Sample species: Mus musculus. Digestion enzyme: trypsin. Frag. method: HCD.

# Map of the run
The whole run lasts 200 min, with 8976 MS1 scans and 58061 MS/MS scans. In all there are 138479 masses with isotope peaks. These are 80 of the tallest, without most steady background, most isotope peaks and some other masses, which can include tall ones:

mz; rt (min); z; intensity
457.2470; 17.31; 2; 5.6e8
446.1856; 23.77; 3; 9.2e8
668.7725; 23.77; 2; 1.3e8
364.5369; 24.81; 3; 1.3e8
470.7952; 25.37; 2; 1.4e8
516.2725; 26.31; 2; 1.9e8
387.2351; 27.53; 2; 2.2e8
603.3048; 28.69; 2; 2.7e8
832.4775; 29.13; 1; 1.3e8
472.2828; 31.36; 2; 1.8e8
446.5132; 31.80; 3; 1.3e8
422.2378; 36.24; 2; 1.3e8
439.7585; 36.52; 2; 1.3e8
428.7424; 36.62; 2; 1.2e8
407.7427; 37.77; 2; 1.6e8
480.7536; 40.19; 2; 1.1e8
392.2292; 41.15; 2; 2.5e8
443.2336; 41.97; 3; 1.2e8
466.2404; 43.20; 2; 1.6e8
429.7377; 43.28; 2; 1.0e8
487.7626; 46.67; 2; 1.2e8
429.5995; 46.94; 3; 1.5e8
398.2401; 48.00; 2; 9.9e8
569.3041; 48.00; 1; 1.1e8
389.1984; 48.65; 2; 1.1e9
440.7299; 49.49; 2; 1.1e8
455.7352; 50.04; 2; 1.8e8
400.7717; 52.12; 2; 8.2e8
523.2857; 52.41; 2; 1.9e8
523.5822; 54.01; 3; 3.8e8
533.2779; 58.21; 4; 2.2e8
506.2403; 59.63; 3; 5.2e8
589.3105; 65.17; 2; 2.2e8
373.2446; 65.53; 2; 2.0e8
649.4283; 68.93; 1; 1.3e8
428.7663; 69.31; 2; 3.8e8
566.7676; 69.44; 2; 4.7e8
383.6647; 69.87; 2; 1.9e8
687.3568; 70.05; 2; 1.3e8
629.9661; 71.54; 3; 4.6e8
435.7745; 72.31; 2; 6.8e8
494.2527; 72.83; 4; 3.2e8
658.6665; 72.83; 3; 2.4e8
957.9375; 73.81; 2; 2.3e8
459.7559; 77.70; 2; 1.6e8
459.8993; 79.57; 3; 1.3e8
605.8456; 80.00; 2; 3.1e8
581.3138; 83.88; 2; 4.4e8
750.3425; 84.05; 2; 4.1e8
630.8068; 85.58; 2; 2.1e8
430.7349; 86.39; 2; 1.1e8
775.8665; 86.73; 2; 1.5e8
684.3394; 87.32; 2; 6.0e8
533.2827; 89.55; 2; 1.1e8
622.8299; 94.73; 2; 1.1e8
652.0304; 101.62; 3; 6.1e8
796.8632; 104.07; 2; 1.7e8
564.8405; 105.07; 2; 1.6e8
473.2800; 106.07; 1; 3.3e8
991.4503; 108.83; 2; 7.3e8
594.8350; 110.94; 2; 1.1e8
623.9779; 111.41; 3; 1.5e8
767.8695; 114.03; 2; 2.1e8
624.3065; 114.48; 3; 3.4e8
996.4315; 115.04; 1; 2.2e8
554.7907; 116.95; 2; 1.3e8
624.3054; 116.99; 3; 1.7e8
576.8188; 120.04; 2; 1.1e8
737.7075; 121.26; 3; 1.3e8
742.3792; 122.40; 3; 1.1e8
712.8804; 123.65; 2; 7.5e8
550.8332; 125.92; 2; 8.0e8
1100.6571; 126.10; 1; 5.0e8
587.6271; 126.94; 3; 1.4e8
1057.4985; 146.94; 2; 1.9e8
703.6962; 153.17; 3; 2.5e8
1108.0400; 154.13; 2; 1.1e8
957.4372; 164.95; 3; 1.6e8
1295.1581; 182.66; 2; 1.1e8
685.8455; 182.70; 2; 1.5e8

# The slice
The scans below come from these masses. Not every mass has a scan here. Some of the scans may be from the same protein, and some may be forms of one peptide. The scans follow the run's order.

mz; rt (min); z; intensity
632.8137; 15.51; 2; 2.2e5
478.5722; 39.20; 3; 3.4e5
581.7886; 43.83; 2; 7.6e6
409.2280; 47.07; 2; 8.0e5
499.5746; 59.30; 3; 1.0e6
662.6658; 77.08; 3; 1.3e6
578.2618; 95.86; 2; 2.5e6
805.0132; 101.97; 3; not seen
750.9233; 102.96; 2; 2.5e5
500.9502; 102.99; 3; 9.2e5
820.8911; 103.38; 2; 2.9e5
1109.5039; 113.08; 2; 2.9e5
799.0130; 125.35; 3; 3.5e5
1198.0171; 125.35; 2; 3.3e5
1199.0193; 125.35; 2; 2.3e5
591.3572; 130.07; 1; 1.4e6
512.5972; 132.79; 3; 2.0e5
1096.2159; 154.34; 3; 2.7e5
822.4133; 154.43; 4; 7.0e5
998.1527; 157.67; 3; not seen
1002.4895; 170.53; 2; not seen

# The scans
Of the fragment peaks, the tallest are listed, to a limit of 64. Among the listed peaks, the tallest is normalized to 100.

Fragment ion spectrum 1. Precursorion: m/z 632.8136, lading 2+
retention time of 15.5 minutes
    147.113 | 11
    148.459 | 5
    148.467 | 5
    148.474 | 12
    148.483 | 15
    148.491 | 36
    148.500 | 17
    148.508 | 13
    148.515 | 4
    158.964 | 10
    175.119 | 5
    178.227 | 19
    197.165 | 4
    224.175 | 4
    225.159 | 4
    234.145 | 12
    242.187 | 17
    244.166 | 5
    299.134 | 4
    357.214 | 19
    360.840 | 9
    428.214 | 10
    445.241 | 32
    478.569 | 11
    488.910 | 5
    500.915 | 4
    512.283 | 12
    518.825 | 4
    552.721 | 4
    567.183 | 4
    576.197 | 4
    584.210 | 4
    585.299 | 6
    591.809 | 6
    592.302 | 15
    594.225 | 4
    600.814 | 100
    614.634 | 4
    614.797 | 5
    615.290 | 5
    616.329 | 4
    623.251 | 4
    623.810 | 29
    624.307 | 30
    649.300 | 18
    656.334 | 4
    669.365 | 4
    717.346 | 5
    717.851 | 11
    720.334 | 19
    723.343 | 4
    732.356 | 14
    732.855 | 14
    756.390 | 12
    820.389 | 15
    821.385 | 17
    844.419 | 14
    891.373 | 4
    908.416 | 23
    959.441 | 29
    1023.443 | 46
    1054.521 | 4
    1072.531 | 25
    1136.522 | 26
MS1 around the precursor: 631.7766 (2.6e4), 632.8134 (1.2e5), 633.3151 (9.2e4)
First choice: KLDSTAGM[Oxidation]PNSK (99%)
Annotation:
  147.113 y1
  224.175 b2-H2O
  225.159 b2-NH3
  234.145 y2
  242.187 b2
  299.134 internal PNS
  357.214 b3
  428.214 y4-NH3
  445.241 y4
  585.299 y6-CH4SO
  600.814 p-CH4SO(2+)
  616.329 b6
  623.810 p-H2O(2+)
  624.307 p-NH3(2+)
  649.300 y6
  656.334 y7-CH4SO
  720.334 y7
  756.390 b8-CH4SO
  820.389 b8
  821.385 y8
  844.419 y9-CH4SO
  908.416 y9
  959.441 y10-CH4SO
  1023.443 y10
  1054.521 b11-CH4SO
  1072.531 y11-CH4SO
  1136.522 y11

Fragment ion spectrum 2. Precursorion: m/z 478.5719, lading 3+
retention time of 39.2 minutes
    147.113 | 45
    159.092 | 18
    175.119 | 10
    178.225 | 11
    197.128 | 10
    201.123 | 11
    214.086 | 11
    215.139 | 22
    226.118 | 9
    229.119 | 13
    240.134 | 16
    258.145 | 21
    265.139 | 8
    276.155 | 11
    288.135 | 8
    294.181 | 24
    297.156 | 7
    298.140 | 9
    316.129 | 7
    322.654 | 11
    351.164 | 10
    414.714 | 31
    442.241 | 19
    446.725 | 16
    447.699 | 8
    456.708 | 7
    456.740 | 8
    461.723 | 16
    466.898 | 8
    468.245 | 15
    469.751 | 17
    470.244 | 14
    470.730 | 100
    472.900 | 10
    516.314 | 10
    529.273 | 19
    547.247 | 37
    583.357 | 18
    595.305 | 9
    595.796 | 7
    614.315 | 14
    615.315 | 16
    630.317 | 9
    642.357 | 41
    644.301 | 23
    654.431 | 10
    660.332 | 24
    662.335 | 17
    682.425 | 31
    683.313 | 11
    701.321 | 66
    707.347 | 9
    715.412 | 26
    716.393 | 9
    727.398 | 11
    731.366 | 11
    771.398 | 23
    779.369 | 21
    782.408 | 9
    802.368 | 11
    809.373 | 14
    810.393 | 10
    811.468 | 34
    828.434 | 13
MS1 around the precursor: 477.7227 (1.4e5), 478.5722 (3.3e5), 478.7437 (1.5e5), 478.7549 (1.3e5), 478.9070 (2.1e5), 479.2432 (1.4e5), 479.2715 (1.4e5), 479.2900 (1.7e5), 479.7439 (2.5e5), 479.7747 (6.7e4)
First choice: QKLDFTGN[Deamidated]STGHK (99%)
Annotation:
  147.113 y1
  240.134 b2-NH3
  265.139 y5(2+)
  322.654 y6(2+)
  351.164 y7(2+)
  442.241 y4
  468.245 b4-NH3
  472.900 p-NH3(3+)
  529.273 y5
  615.315 b5-NH3
  644.301 y6
  683.313 y7-H2O
  701.321 y7
  802.368 y8

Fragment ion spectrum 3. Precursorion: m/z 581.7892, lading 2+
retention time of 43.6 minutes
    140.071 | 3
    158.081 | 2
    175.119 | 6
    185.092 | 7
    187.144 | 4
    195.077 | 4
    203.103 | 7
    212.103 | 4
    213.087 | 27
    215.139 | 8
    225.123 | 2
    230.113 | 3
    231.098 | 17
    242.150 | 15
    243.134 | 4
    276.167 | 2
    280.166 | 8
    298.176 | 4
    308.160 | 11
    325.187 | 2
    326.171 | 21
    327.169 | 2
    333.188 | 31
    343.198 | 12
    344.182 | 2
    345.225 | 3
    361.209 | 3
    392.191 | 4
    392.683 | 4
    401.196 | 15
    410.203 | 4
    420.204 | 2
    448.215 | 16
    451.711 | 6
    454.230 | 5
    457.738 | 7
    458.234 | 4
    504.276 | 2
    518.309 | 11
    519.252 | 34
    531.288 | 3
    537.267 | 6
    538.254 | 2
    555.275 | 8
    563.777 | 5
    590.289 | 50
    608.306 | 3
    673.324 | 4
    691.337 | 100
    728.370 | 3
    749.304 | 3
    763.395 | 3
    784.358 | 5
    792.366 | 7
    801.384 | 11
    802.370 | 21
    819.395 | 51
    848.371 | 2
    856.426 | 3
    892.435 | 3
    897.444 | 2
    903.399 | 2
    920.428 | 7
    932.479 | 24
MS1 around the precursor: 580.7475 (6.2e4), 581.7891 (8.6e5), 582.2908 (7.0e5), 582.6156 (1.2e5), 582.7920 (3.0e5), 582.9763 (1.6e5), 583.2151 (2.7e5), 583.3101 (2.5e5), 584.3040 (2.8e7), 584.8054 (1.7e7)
First choice: ETLQTAADGTR (99%)
Annotation:
  175.119 y1
  187.144 internal TL-CO
  203.103 a2
  212.103 internal QT-H2O
  213.087 b2-H2O
  215.139 internal TL
  230.113 internal QT
  231.098 b2
  242.150 internal LQ
  276.167 y2
  325.187 internal TLQ-H2O
  326.171 b3-H2O
  333.188 y3
  343.198 internal TLQ
  344.182 b3
  401.196 y8-H2O(2+)
  410.203 y8(2+)
  448.215 y4
  454.230 b4-H2O
  457.738 y9-H2O(2+)
  458.234 y9-NH3(2+)
  519.252 y5
  555.275 b5-H2O
  590.289 y6
  673.324 y7-H2O
  691.337 y7
  801.384 y8-H2O
  802.370 y8-NH3
  819.395 y8
  932.479 y9

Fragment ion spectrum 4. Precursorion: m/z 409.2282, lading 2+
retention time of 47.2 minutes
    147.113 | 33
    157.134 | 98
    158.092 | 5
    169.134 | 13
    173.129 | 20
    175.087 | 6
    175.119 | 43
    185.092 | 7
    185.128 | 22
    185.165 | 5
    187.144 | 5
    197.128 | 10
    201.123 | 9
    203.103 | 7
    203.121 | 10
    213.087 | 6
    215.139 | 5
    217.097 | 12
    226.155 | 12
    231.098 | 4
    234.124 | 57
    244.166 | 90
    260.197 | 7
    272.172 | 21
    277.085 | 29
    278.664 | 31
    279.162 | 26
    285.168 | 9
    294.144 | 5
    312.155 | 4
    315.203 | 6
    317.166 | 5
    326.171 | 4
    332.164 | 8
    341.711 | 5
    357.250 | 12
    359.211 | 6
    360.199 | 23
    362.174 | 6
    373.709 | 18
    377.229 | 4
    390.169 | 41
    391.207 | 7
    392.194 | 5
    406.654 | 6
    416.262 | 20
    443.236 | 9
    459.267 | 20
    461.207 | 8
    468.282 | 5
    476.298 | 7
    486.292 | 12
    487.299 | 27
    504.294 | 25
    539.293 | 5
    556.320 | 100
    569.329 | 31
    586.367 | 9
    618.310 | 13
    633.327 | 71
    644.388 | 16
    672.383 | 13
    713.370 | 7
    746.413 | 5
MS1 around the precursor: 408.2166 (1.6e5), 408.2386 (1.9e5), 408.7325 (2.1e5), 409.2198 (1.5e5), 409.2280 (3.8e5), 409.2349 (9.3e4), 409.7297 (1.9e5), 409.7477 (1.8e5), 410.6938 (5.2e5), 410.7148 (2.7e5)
First choice: AIM[Oxidation]EIPK (99%)
Annotation:
  147.113 y1
  157.134 a2
  185.128 b2
  226.155 y2-H2O
  244.166 y2
  285.168 y5-CH4SO(2+)
  317.166 y5(2+)
  332.164 b3
  341.711 y6-CH4SO(2+)
  357.250 y3
  373.709 y6(2+)
  377.229 p-CH4SO(2+)
  390.169 internal IM[Oxidation]E
  461.207 b4
  468.282 y4-H2O
  486.292 y4
  569.329 y5-CH4SO
  633.327 y5
  746.413 y6

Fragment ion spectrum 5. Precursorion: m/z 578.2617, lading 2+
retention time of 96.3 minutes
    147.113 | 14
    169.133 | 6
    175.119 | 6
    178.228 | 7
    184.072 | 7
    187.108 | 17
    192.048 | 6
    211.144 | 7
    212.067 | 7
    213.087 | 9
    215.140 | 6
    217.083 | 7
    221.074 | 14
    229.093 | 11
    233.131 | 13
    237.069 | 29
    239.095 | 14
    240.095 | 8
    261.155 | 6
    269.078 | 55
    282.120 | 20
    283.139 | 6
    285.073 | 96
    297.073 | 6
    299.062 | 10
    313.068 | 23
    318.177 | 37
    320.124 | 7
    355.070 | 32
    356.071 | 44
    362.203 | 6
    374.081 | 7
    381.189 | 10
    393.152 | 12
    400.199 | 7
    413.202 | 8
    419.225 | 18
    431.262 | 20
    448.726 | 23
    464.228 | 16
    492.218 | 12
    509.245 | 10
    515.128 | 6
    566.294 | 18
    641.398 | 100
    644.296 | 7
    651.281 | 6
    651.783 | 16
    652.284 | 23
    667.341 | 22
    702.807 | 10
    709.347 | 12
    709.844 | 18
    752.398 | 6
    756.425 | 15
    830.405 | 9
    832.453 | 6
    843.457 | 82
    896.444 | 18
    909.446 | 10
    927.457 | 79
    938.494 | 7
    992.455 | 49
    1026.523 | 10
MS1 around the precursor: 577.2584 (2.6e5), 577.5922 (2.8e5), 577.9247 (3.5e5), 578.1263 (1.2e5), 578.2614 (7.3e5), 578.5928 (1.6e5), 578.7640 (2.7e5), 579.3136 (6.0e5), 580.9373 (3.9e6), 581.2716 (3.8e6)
First choice: YC[Methylthio]SDPLIGNK (99%)
Annotation:
  147.113 y1
  261.155 y2
  285.073 a2
  313.068 b2
  318.177 y3
  413.202 internal SDPL
  431.262 y4
  515.128 b4
  641.398 y6
  756.425 y7
  843.457 y8
  992.455 y9

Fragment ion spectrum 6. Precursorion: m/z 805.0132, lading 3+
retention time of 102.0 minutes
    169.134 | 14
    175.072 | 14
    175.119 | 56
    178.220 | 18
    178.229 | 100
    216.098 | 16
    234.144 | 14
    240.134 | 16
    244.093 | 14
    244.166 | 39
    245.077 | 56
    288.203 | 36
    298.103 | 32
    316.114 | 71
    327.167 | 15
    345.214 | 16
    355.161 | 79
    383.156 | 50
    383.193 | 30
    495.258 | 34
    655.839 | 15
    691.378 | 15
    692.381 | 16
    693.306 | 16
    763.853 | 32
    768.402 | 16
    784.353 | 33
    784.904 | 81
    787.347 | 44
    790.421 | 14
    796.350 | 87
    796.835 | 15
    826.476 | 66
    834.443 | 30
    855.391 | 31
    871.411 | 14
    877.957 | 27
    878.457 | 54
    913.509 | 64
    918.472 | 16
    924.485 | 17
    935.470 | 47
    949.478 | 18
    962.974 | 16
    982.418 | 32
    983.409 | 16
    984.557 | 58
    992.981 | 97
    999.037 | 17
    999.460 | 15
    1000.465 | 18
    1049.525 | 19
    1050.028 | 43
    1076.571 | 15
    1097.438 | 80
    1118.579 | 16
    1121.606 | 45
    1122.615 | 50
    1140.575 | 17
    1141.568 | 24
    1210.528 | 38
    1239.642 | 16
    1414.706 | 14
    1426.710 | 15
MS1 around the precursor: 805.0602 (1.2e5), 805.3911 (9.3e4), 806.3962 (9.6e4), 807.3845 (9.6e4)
First choice: APGTPAPVQEENDC[Methylthio]TAYM[Oxidation]ETPK as its M+2 isotope (90%)
Annotation:
  244.166 y2
  327.167 b4
  345.214 y3
  495.258 b6
  691.378 b8
  692.381 b8 isotope
  784.353 y6
  855.391 y7

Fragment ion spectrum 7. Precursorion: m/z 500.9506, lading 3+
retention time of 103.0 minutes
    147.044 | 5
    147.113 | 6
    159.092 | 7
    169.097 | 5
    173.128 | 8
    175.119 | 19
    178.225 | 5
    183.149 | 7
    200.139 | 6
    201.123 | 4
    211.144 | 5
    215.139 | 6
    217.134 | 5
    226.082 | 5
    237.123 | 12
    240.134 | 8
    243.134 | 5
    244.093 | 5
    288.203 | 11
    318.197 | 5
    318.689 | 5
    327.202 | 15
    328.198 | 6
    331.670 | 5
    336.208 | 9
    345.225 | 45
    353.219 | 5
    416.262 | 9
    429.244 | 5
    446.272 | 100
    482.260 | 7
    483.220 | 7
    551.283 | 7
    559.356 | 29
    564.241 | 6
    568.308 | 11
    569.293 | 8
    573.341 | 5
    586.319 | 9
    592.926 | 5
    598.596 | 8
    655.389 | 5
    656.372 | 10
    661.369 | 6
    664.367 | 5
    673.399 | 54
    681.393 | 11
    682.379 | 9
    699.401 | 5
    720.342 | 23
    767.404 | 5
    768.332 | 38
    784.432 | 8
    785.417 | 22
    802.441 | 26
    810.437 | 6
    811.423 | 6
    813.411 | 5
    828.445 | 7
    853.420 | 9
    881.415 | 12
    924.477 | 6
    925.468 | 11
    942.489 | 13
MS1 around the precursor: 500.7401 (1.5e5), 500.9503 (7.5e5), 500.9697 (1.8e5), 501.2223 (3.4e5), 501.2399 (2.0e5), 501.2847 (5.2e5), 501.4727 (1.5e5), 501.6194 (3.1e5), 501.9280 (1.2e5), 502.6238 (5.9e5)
First choice: QKLESIENLTGLR (99%)
Annotation:
  173.128 internal SI-CO
  175.119 y1
  201.123 internal SI
  215.139 internal LT
  226.082 internal EN-H2O
  240.134 b2-NH3
  243.134 internal LE
  244.093 internal EN
  288.203 y2
  328.198 y3-NH3
  345.225 y3
  353.219 b3-NH3
  429.244 y4-NH3
  446.272 y4
  482.260 b4-NH3
  559.356 y5
  568.308 b5-H2O
  569.293 b5-NH3
  586.319 b5
  655.389 y6-H2O
  656.372 y6-NH3
  673.399 y6
  681.393 b6-H2O
  682.379 b6-NH3
  699.401 b6
  784.432 y7-H2O
  785.417 y7-NH3
  802.441 y7
  810.437 b7-H2O
  811.423 b7-NH3
  828.445 b7
  924.477 b8-H2O
  925.468 b8-NH3
  942.489 b8

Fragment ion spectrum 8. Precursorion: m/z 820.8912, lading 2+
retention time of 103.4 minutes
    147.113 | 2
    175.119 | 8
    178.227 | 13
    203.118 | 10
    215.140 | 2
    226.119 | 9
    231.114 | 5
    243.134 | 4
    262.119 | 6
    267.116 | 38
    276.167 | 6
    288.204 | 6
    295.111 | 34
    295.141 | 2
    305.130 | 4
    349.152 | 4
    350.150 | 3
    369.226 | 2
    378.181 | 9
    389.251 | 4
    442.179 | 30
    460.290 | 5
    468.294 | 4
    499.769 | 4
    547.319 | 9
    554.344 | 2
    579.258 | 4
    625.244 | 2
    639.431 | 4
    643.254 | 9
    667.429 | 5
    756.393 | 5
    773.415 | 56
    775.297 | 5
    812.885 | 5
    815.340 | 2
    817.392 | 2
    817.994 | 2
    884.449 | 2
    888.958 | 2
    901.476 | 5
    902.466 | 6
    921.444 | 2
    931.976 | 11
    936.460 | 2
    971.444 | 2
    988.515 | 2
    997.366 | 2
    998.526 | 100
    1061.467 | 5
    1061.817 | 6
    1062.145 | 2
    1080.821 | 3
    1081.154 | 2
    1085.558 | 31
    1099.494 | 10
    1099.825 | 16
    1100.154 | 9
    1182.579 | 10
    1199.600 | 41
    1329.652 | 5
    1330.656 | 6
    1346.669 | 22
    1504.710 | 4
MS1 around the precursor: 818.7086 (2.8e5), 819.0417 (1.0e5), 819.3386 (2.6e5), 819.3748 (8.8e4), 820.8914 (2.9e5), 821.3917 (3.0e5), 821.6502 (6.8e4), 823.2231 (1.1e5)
First choice: M[Oxidation]FFNSPQPESAITR (99%)
Annotation:
  175.119 y1
  215.140 internal IT
  226.119 internal PQ
  231.114 b2-CH4SO
  262.119 internal FN
  267.116 a2
  276.167 y2
  295.111 b2
  295.141 internal FF
  349.152 internal FNS
  378.181 b3-CH4SO
  389.251 y3
  442.179 b3
  460.290 y4
  499.769 y9(2+)
  547.319 y5
  579.258 b5-CH4SO
  625.244 b5-H2O
  643.254 b5
  756.393 y7-NH3
  773.415 y7
  884.449 y8-NH3
  901.476 y8
  998.526 y9
  1085.558 y10
  1182.579 y11-NH3
  1199.600 y11
  1329.652 y12-NH3
  1330.656 y12-NH3 isotope
  1346.669 y12

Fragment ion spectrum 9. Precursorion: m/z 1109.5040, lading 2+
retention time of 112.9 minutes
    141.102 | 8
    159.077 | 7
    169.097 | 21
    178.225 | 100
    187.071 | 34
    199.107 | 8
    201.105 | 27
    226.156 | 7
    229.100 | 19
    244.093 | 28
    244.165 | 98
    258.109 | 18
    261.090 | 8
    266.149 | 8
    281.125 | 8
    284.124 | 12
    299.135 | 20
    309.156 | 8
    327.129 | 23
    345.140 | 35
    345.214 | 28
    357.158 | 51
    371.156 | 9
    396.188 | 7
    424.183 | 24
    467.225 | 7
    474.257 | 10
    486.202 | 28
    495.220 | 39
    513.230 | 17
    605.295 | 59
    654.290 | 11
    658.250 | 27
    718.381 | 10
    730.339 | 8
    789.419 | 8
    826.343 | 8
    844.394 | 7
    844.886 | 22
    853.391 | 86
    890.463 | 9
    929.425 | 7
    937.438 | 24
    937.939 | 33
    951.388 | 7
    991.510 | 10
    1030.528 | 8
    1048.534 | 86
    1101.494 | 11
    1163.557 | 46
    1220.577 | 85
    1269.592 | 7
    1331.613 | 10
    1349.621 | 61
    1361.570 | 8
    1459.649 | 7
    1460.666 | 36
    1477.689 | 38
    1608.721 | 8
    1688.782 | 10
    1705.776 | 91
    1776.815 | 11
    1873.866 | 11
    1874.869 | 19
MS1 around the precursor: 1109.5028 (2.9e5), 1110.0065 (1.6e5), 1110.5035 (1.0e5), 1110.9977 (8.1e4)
First choice: DAGTPAPMQEGN[Deamidated]GTTAIMETPK (99%)
Annotation:
  141.102 internal PA-CO
  159.077 a2
  169.097 internal PA
  187.071 b2
  199.107 internal TP
  201.105 internal PM-CO
  226.156 y2-H2O
  229.100 internal PM
  244.093 b3
  244.165 y2
  258.109 internal QE
  261.090 internal ME
  266.149 internal PAP
  327.129 b4-H2O
  345.140 b4
  345.214 y3
  357.158 internal PMQ
  424.183 b5-H2O
  474.257 y4
  486.202 internal PMQE
  495.220 b6-H2O
  513.230 b6
  605.295 y5
  654.290 internal PAPMQE
  658.250 internal PMQEGN[Deamidated]
  718.381 y6
  730.339 y14-H2O(2+)
  789.419 y7
  844.394 y16-H2O(2+)
  844.886 y16-NH3(2+)
  853.391 y16(2+)
  890.463 y8
  937.438 y18(2+)
  937.939 y18(2+) isotope
  991.510 y9
  1030.528 y10-H2O
  1048.534 y10
  1163.557 y11
  1220.577 y12
  1331.613 y13-H2O
  1349.621 y13
  1460.666 y14-NH3
  1477.689 y14
  1608.721 y15
  1705.776 y16
  1776.815 y17
  1873.866 y18
  1874.869 y18 isotope

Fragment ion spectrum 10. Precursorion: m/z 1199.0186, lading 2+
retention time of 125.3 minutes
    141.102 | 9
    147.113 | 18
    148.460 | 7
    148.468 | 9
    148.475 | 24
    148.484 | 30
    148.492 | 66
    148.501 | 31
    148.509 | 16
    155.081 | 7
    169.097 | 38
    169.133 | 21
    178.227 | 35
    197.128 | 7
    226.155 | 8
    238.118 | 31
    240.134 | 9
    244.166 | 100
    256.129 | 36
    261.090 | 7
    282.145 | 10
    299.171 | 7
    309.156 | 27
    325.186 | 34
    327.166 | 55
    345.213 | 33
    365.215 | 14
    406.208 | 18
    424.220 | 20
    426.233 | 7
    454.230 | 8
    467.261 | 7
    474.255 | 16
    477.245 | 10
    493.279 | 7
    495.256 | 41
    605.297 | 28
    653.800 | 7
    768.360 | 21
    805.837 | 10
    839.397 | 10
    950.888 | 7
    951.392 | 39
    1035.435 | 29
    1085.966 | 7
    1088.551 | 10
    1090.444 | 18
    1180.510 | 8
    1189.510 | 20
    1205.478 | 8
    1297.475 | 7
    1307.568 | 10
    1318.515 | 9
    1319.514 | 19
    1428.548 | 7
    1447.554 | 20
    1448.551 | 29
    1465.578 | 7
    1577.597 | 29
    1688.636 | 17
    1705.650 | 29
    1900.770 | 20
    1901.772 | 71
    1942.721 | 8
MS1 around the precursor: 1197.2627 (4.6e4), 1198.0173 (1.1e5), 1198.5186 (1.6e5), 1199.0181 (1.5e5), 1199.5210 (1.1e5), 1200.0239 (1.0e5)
First choice: APGTPAPVQEEN[Deamidated]DC[Methylthio]TAYMETPK as its M+1 isotope (80%); or APGTPAPVQ[Deamidated]EENDC[Methylthio]TAYMETPK as its M+1 isotope (5%); or another sequence or form (15%)
Annotation for the first candidate:
  141.102 a2
  147.113 y1
  155.081 internal PG
  169.097 b2
  169.133 internal PV-CO
  197.128 internal PV
  226.155 y2-H2O
  238.118 internal PGT-H2O
  244.166 y2
  256.129 internal PGT
  261.090 internal ME
  299.171 a4
  309.156 b4-H2O
  325.186 internal PVQ
  327.166 b4
  345.213 y3
  406.208 b5-H2O
  424.220 b5
  454.230 internal PVQE
  467.261 a6
  474.255 y4
  477.245 b6-H2O
  493.279 internal PAPVQ
  495.256 b6
  605.297 y5
  768.360 y6
  839.397 y7
  951.392 y16(2+)
  1035.435 y18(2+)
  1189.510 p-H2O(2+)
  1307.568 b13
  1448.551 y12
  1577.597 y13
  1705.650 y14
  1901.772 y16

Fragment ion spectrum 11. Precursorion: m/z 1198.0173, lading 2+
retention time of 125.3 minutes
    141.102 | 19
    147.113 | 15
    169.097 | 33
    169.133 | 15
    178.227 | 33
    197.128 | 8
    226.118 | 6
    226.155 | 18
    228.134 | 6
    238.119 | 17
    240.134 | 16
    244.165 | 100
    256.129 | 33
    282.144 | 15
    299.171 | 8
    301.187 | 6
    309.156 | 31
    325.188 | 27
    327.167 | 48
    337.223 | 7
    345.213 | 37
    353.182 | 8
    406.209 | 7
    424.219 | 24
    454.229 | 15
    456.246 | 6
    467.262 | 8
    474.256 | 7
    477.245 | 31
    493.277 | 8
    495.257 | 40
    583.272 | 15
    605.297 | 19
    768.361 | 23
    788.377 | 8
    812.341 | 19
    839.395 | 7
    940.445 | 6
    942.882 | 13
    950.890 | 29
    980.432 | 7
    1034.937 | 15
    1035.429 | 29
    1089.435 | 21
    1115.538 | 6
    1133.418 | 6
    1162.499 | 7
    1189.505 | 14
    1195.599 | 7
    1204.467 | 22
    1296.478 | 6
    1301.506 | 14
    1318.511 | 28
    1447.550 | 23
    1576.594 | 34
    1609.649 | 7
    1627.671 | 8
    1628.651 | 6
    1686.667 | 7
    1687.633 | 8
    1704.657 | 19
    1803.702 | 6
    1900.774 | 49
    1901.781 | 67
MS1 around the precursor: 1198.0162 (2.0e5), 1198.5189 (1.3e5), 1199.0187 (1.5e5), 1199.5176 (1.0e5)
First choice: APGTPAPVQEENDC[Methylthio]TAYMETPK (99%)
Annotation:
  141.102 a2
  147.113 y1
  169.097 b2
  169.133 internal PV-CO
  197.128 internal PV
  226.118 b3
  226.155 y2-H2O
  228.134 internal VQ
  238.119 internal PGT-H2O
  244.165 y2
  256.129 internal PGT
  299.171 a4
  309.156 b4-H2O
  325.188 internal PVQ
  327.167 b4
  345.213 y3
  353.182 internal PGTP
  406.209 b5-H2O
  424.219 b5
  454.229 internal PVQE
  456.246 y4-H2O
  467.262 a6
  474.256 y4
  477.245 b6-H2O
  493.277 internal PAPVQ
  495.257 b6
  583.272 internal PVQEE
  605.297 y5
  768.361 y6
  839.395 y7
  940.445 y8
  950.890 y16(2+)
  1034.937 y18(2+)
  1089.435 y9
  1162.499 y21(2+)
  1189.505 p-NH3(2+)
  1204.467 y10
  1318.511 y11
  1447.550 y12
  1576.594 y13
  1609.649 b16-H2O
  1627.671 b16
  1687.633 y14-NH3
  1704.657 y14
  1900.774 y16
  1901.781 y16 isotope

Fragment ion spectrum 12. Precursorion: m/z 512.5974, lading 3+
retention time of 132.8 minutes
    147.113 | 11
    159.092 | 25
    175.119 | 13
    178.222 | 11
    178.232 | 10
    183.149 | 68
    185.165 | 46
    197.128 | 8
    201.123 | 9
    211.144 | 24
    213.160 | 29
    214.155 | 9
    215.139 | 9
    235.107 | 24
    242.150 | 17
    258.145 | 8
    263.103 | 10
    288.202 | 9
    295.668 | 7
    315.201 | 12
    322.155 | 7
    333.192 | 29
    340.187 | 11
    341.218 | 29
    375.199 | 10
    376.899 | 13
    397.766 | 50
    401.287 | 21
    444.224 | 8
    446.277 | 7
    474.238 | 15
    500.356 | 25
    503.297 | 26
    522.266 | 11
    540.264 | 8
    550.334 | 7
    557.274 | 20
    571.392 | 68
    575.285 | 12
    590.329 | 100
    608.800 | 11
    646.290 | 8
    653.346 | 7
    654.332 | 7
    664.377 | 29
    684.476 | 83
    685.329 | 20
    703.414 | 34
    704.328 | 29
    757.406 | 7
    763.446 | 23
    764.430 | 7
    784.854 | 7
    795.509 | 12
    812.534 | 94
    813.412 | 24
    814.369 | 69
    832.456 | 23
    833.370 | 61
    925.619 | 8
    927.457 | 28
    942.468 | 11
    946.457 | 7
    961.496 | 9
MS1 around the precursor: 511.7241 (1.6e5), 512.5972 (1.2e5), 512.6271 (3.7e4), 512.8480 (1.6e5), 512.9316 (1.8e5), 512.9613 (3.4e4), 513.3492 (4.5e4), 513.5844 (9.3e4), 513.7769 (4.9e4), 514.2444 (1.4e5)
First choice: KMDVTEEISGLWK (99%)
Annotation:
  147.113 y1
  159.092 immonium W
  258.145 internal ISG
  295.668 y5(2+)
  333.192 y2
  444.224 internal SGLW
  446.277 y3
  474.238 b4
  503.297 y4
  557.274 b5-H2O
  575.285 b5
  590.329 y5
  703.414 y6
  704.328 b6
  832.456 y7
  833.370 b7
  946.457 b8
  961.496 y8

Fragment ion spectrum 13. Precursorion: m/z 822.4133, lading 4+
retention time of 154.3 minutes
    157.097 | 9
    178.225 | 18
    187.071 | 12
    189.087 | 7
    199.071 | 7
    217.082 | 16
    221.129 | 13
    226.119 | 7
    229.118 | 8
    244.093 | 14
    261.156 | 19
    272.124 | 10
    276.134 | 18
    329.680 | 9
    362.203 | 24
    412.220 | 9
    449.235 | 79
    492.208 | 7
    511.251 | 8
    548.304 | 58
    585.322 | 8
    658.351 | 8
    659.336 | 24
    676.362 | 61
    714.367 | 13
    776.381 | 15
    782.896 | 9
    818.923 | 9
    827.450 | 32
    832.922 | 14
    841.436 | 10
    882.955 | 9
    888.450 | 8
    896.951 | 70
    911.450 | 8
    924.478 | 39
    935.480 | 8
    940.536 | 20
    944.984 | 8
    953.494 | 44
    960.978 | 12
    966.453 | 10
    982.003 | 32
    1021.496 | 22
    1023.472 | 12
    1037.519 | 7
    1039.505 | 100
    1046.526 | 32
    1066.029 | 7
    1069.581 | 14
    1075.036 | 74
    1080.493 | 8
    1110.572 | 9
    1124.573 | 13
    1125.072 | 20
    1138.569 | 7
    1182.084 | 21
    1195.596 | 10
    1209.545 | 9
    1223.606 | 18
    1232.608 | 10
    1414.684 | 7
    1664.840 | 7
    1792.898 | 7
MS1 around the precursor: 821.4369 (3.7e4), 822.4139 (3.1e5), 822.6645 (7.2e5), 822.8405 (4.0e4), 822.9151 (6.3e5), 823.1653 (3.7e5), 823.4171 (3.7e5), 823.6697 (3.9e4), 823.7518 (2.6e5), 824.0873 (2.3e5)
First choice: IDVKEELLESEEHLQLGEGVDTFQVSTNK (99%)
Annotation:
  157.097 internal GV
  187.071 internal GE
  189.087 internal ST
  199.071 internal ES-H2O
  217.082 internal ES
  229.118 b2
  244.093 internal GEG
  261.156 y2
  272.124 internal GVD
  276.134 internal FQ
  329.680 y6-H2O(2+)
  362.203 y3
  412.220 y7(2+)
  449.235 y4
  492.208 internal DTFQ
  511.251 y9-H2O(2+)
  548.304 y5
  585.322 b5
  658.351 y6-H2O
  659.336 y6-NH3
  676.362 y6
  714.367 b6
  776.381 b13(2+)
  827.450 b7
  832.922 b14(2+)
  896.951 b15(2+)
  924.478 y8
  940.536 b8
  944.984 b16-NH3(2+)
  953.494 b16(2+)
  982.003 b17(2+)
  1021.496 y9-H2O
  1037.519 b18-H2O(2+)
  1039.505 y9
  1046.526 b18(2+)
  1069.581 b9
  1075.036 b19(2+)
  1124.573 b20(2+)
  1125.072 b20(2+) isotope
  1138.569 y10
  1182.084 b21(2+)
  1195.596 y11
  1223.606 b22-H2O(2+)
  1232.608 b22(2+)
  1414.684 b12
  1664.840 b14
  1792.898 b15

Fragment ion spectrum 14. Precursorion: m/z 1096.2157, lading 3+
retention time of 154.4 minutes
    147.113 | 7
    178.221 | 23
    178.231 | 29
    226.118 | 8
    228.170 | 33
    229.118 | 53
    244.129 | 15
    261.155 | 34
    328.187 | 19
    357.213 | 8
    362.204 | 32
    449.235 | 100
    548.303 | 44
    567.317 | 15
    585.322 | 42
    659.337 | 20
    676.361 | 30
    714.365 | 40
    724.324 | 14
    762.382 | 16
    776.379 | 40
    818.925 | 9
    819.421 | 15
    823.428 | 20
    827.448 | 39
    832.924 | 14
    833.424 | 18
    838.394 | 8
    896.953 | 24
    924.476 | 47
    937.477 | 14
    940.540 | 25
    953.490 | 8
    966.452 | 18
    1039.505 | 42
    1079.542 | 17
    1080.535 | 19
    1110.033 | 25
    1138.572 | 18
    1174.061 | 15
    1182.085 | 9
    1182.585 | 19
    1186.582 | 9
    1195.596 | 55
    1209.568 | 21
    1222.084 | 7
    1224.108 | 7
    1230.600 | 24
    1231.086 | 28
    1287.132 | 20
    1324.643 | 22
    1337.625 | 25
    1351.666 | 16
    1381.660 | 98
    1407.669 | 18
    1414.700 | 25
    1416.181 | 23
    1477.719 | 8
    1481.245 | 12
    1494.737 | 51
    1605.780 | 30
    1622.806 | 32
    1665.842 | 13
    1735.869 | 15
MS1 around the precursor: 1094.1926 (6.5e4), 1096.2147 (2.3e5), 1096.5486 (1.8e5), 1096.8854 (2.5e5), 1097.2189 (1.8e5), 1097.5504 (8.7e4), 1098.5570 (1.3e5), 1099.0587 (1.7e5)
Same neutral mass as scan 13, at another charge and at about the same time. Recurring here: scan 13's y3, y4, y5, y6, y8, y9, y10 and y11.
First choice: IDVKEELLESEEHLQLGEGVDTFQVSTNK (99%)
Annotation:
  147.113 y1
  228.170 internal VK
  229.118 b2
  244.129 y2-NH3
  261.155 y2
  328.187 b3
  357.213 internal VKE
  362.204 y3
  449.235 y4
  548.303 y5
  567.317 b5-H2O
  585.322 b5
  659.337 y6-NH3
  676.361 y6
  714.365 b6
  776.379 b13(2+)
  823.428 y7
  827.448 b7
  832.924 b14(2+)
  833.424 b14(2+) isotope
  896.953 b15(2+)
  924.476 y8
  940.540 b8
  953.490 b16(2+)
  1039.505 y9
  1138.572 y10
  1174.061 y21(2+)
  1182.085 b21(2+)
  1182.585 b21(2+) isotope
  1195.596 y11
  1222.084 y22-NH3(2+)
  1224.108 b22-NH3(2+)
  1230.600 y22(2+)
  1287.132 y23(2+)
  1324.643 y12
  1351.666 y24(2+)
  1381.660 y13
  1407.669 y25-NH3(2+)
  1414.700 b12
  1416.181 y25(2+)
  1477.719 y14-NH3
  1494.737 y14
  1605.780 y15-NH3
  1622.806 y15
  1735.869 y16

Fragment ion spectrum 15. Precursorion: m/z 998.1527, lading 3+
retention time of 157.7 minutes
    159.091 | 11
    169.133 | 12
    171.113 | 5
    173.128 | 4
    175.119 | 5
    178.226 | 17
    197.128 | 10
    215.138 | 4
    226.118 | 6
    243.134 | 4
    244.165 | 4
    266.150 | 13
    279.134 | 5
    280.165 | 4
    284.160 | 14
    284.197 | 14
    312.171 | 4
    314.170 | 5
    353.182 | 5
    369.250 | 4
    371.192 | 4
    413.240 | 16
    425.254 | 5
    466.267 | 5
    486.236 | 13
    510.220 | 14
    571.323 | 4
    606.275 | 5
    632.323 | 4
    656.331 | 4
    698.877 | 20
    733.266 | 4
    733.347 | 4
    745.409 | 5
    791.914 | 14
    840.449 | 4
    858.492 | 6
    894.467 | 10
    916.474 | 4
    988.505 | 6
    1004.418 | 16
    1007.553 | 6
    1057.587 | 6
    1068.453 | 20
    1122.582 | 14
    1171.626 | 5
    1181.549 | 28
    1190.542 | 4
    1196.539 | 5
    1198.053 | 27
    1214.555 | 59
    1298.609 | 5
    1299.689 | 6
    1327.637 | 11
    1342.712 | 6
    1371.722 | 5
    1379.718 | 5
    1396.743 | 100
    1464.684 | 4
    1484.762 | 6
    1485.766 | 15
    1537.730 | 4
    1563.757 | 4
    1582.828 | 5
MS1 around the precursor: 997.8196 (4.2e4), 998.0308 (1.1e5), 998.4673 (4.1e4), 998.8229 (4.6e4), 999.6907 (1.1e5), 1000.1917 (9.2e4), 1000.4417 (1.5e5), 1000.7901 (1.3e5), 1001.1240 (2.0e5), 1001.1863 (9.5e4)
First choice: ISPVSLPQC[Methylthio]ATGEVVHIPIGPEDDTENK as its M+1 isotope (90%)
Annotation:
  173.128 a2
  266.150 internal SPV-H2O
  280.165 b3-H2O
  284.160 internal SPV
  371.192 internal SPVS
  466.267 b5-H2O
  606.275 y5
  1004.418 y9
  1196.539 y11-H2O
  1198.053 y22(2+)
  1214.555 y11
  1327.637 y12
  1464.684 y13
  1563.757 y14

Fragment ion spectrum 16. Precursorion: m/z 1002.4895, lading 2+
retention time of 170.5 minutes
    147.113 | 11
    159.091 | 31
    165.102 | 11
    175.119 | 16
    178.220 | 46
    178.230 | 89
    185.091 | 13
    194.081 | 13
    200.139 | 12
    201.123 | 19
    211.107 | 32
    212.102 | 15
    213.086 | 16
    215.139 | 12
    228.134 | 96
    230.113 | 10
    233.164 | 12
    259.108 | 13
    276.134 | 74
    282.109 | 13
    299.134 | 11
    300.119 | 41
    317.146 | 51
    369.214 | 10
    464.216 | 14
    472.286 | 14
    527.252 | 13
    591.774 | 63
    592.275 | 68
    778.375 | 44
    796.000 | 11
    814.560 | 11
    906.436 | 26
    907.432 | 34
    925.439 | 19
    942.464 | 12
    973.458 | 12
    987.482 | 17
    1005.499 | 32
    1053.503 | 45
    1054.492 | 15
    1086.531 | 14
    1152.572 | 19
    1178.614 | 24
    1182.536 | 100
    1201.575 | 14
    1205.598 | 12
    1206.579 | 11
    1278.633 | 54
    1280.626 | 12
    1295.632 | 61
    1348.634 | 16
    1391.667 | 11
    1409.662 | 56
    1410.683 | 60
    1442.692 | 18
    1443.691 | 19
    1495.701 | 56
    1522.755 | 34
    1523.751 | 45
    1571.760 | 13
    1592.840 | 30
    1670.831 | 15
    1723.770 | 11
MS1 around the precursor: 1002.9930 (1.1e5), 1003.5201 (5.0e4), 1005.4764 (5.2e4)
First choice: VQPLEDHSVFQELFQTS (90%)
Annotation:
  200.139 a2
  211.107 b2-NH3
  228.134 b2
  317.146 y3-H2O
  464.216 y4-H2O
  592.275 internal PLEDH
  906.436 b8
  987.482 b9-H2O
  1005.499 b9
  1152.572 b10
  1280.626 b11
  1391.667 b12-H2O
  1409.662 b12
  1522.755 b13
  1523.751 b13 isotope

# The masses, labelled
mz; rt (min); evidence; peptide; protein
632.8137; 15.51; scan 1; KLDSTAGM[Oxidation]PNSK; Mki67
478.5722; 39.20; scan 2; QKLDFTGN[Deamidated]STGHK; Mki67
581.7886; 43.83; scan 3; ETLQTAADGTR; Mki67
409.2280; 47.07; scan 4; AIM[Oxidation]EIPK; Mki67
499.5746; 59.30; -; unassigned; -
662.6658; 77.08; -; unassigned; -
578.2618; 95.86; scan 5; YC[Methylthio]SDPLIGNK; Mki67
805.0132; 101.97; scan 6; APGTPAPVQEENDC[Methylthio]TAYM[Oxidation]ETPK as its M+2 isotope; Mki67
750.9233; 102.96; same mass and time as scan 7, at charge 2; QKLESIENLTGLR; Mki67
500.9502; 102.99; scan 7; QKLESIENLTGLR; Mki67
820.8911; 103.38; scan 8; M[Oxidation]FFNSPQPESAITR; Mki67
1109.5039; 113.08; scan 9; DAGTPAPMQEGN[Deamidated]GTTAIMETPK; Mki67
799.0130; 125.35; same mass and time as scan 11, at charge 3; APGTPAPVQEENDC[Methylthio]TAYMETPK; Mki67
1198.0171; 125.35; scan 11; APGTPAPVQEENDC[Methylthio]TAYMETPK; Mki67
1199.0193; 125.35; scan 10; APGTPAPVQEEN[Deamidated]DC[Methylthio]TAYMETPK as its M+1 isotope (uncertain); Mki67
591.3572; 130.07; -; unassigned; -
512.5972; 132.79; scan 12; KMDVTEEISGLWK; Mki67
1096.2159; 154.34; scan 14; IDVKEELLESEEHLQLGEGVDTFQVSTNK; Mki67
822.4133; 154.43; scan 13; IDVKEELLESEEHLQLGEGVDTFQVSTNK; Mki67
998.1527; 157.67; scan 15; ISPVSLPQC[Methylthio]ATGEVVHIPIGPEDDTENK as its M+1 isotope; Mki67
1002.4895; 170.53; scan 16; VQPLEDHSVFQELFQTS; Mki67

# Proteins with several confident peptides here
- Scans 1, 2, 3, 4, 5, 6, 7, 8, 9, 10, 11, 12, 13, 14, 15 and 16: 13 peptides of Proliferation marker protein Ki-67 (Mki67, E9PVX6). These scans cover residues 1276-1310, 1397-1431, 1465-1478, 1492-1520, 1532-1543, 1609-1621, 1640-1657, 1669-1685, 1687-1696 and 1733-1760 of its 3177 residues.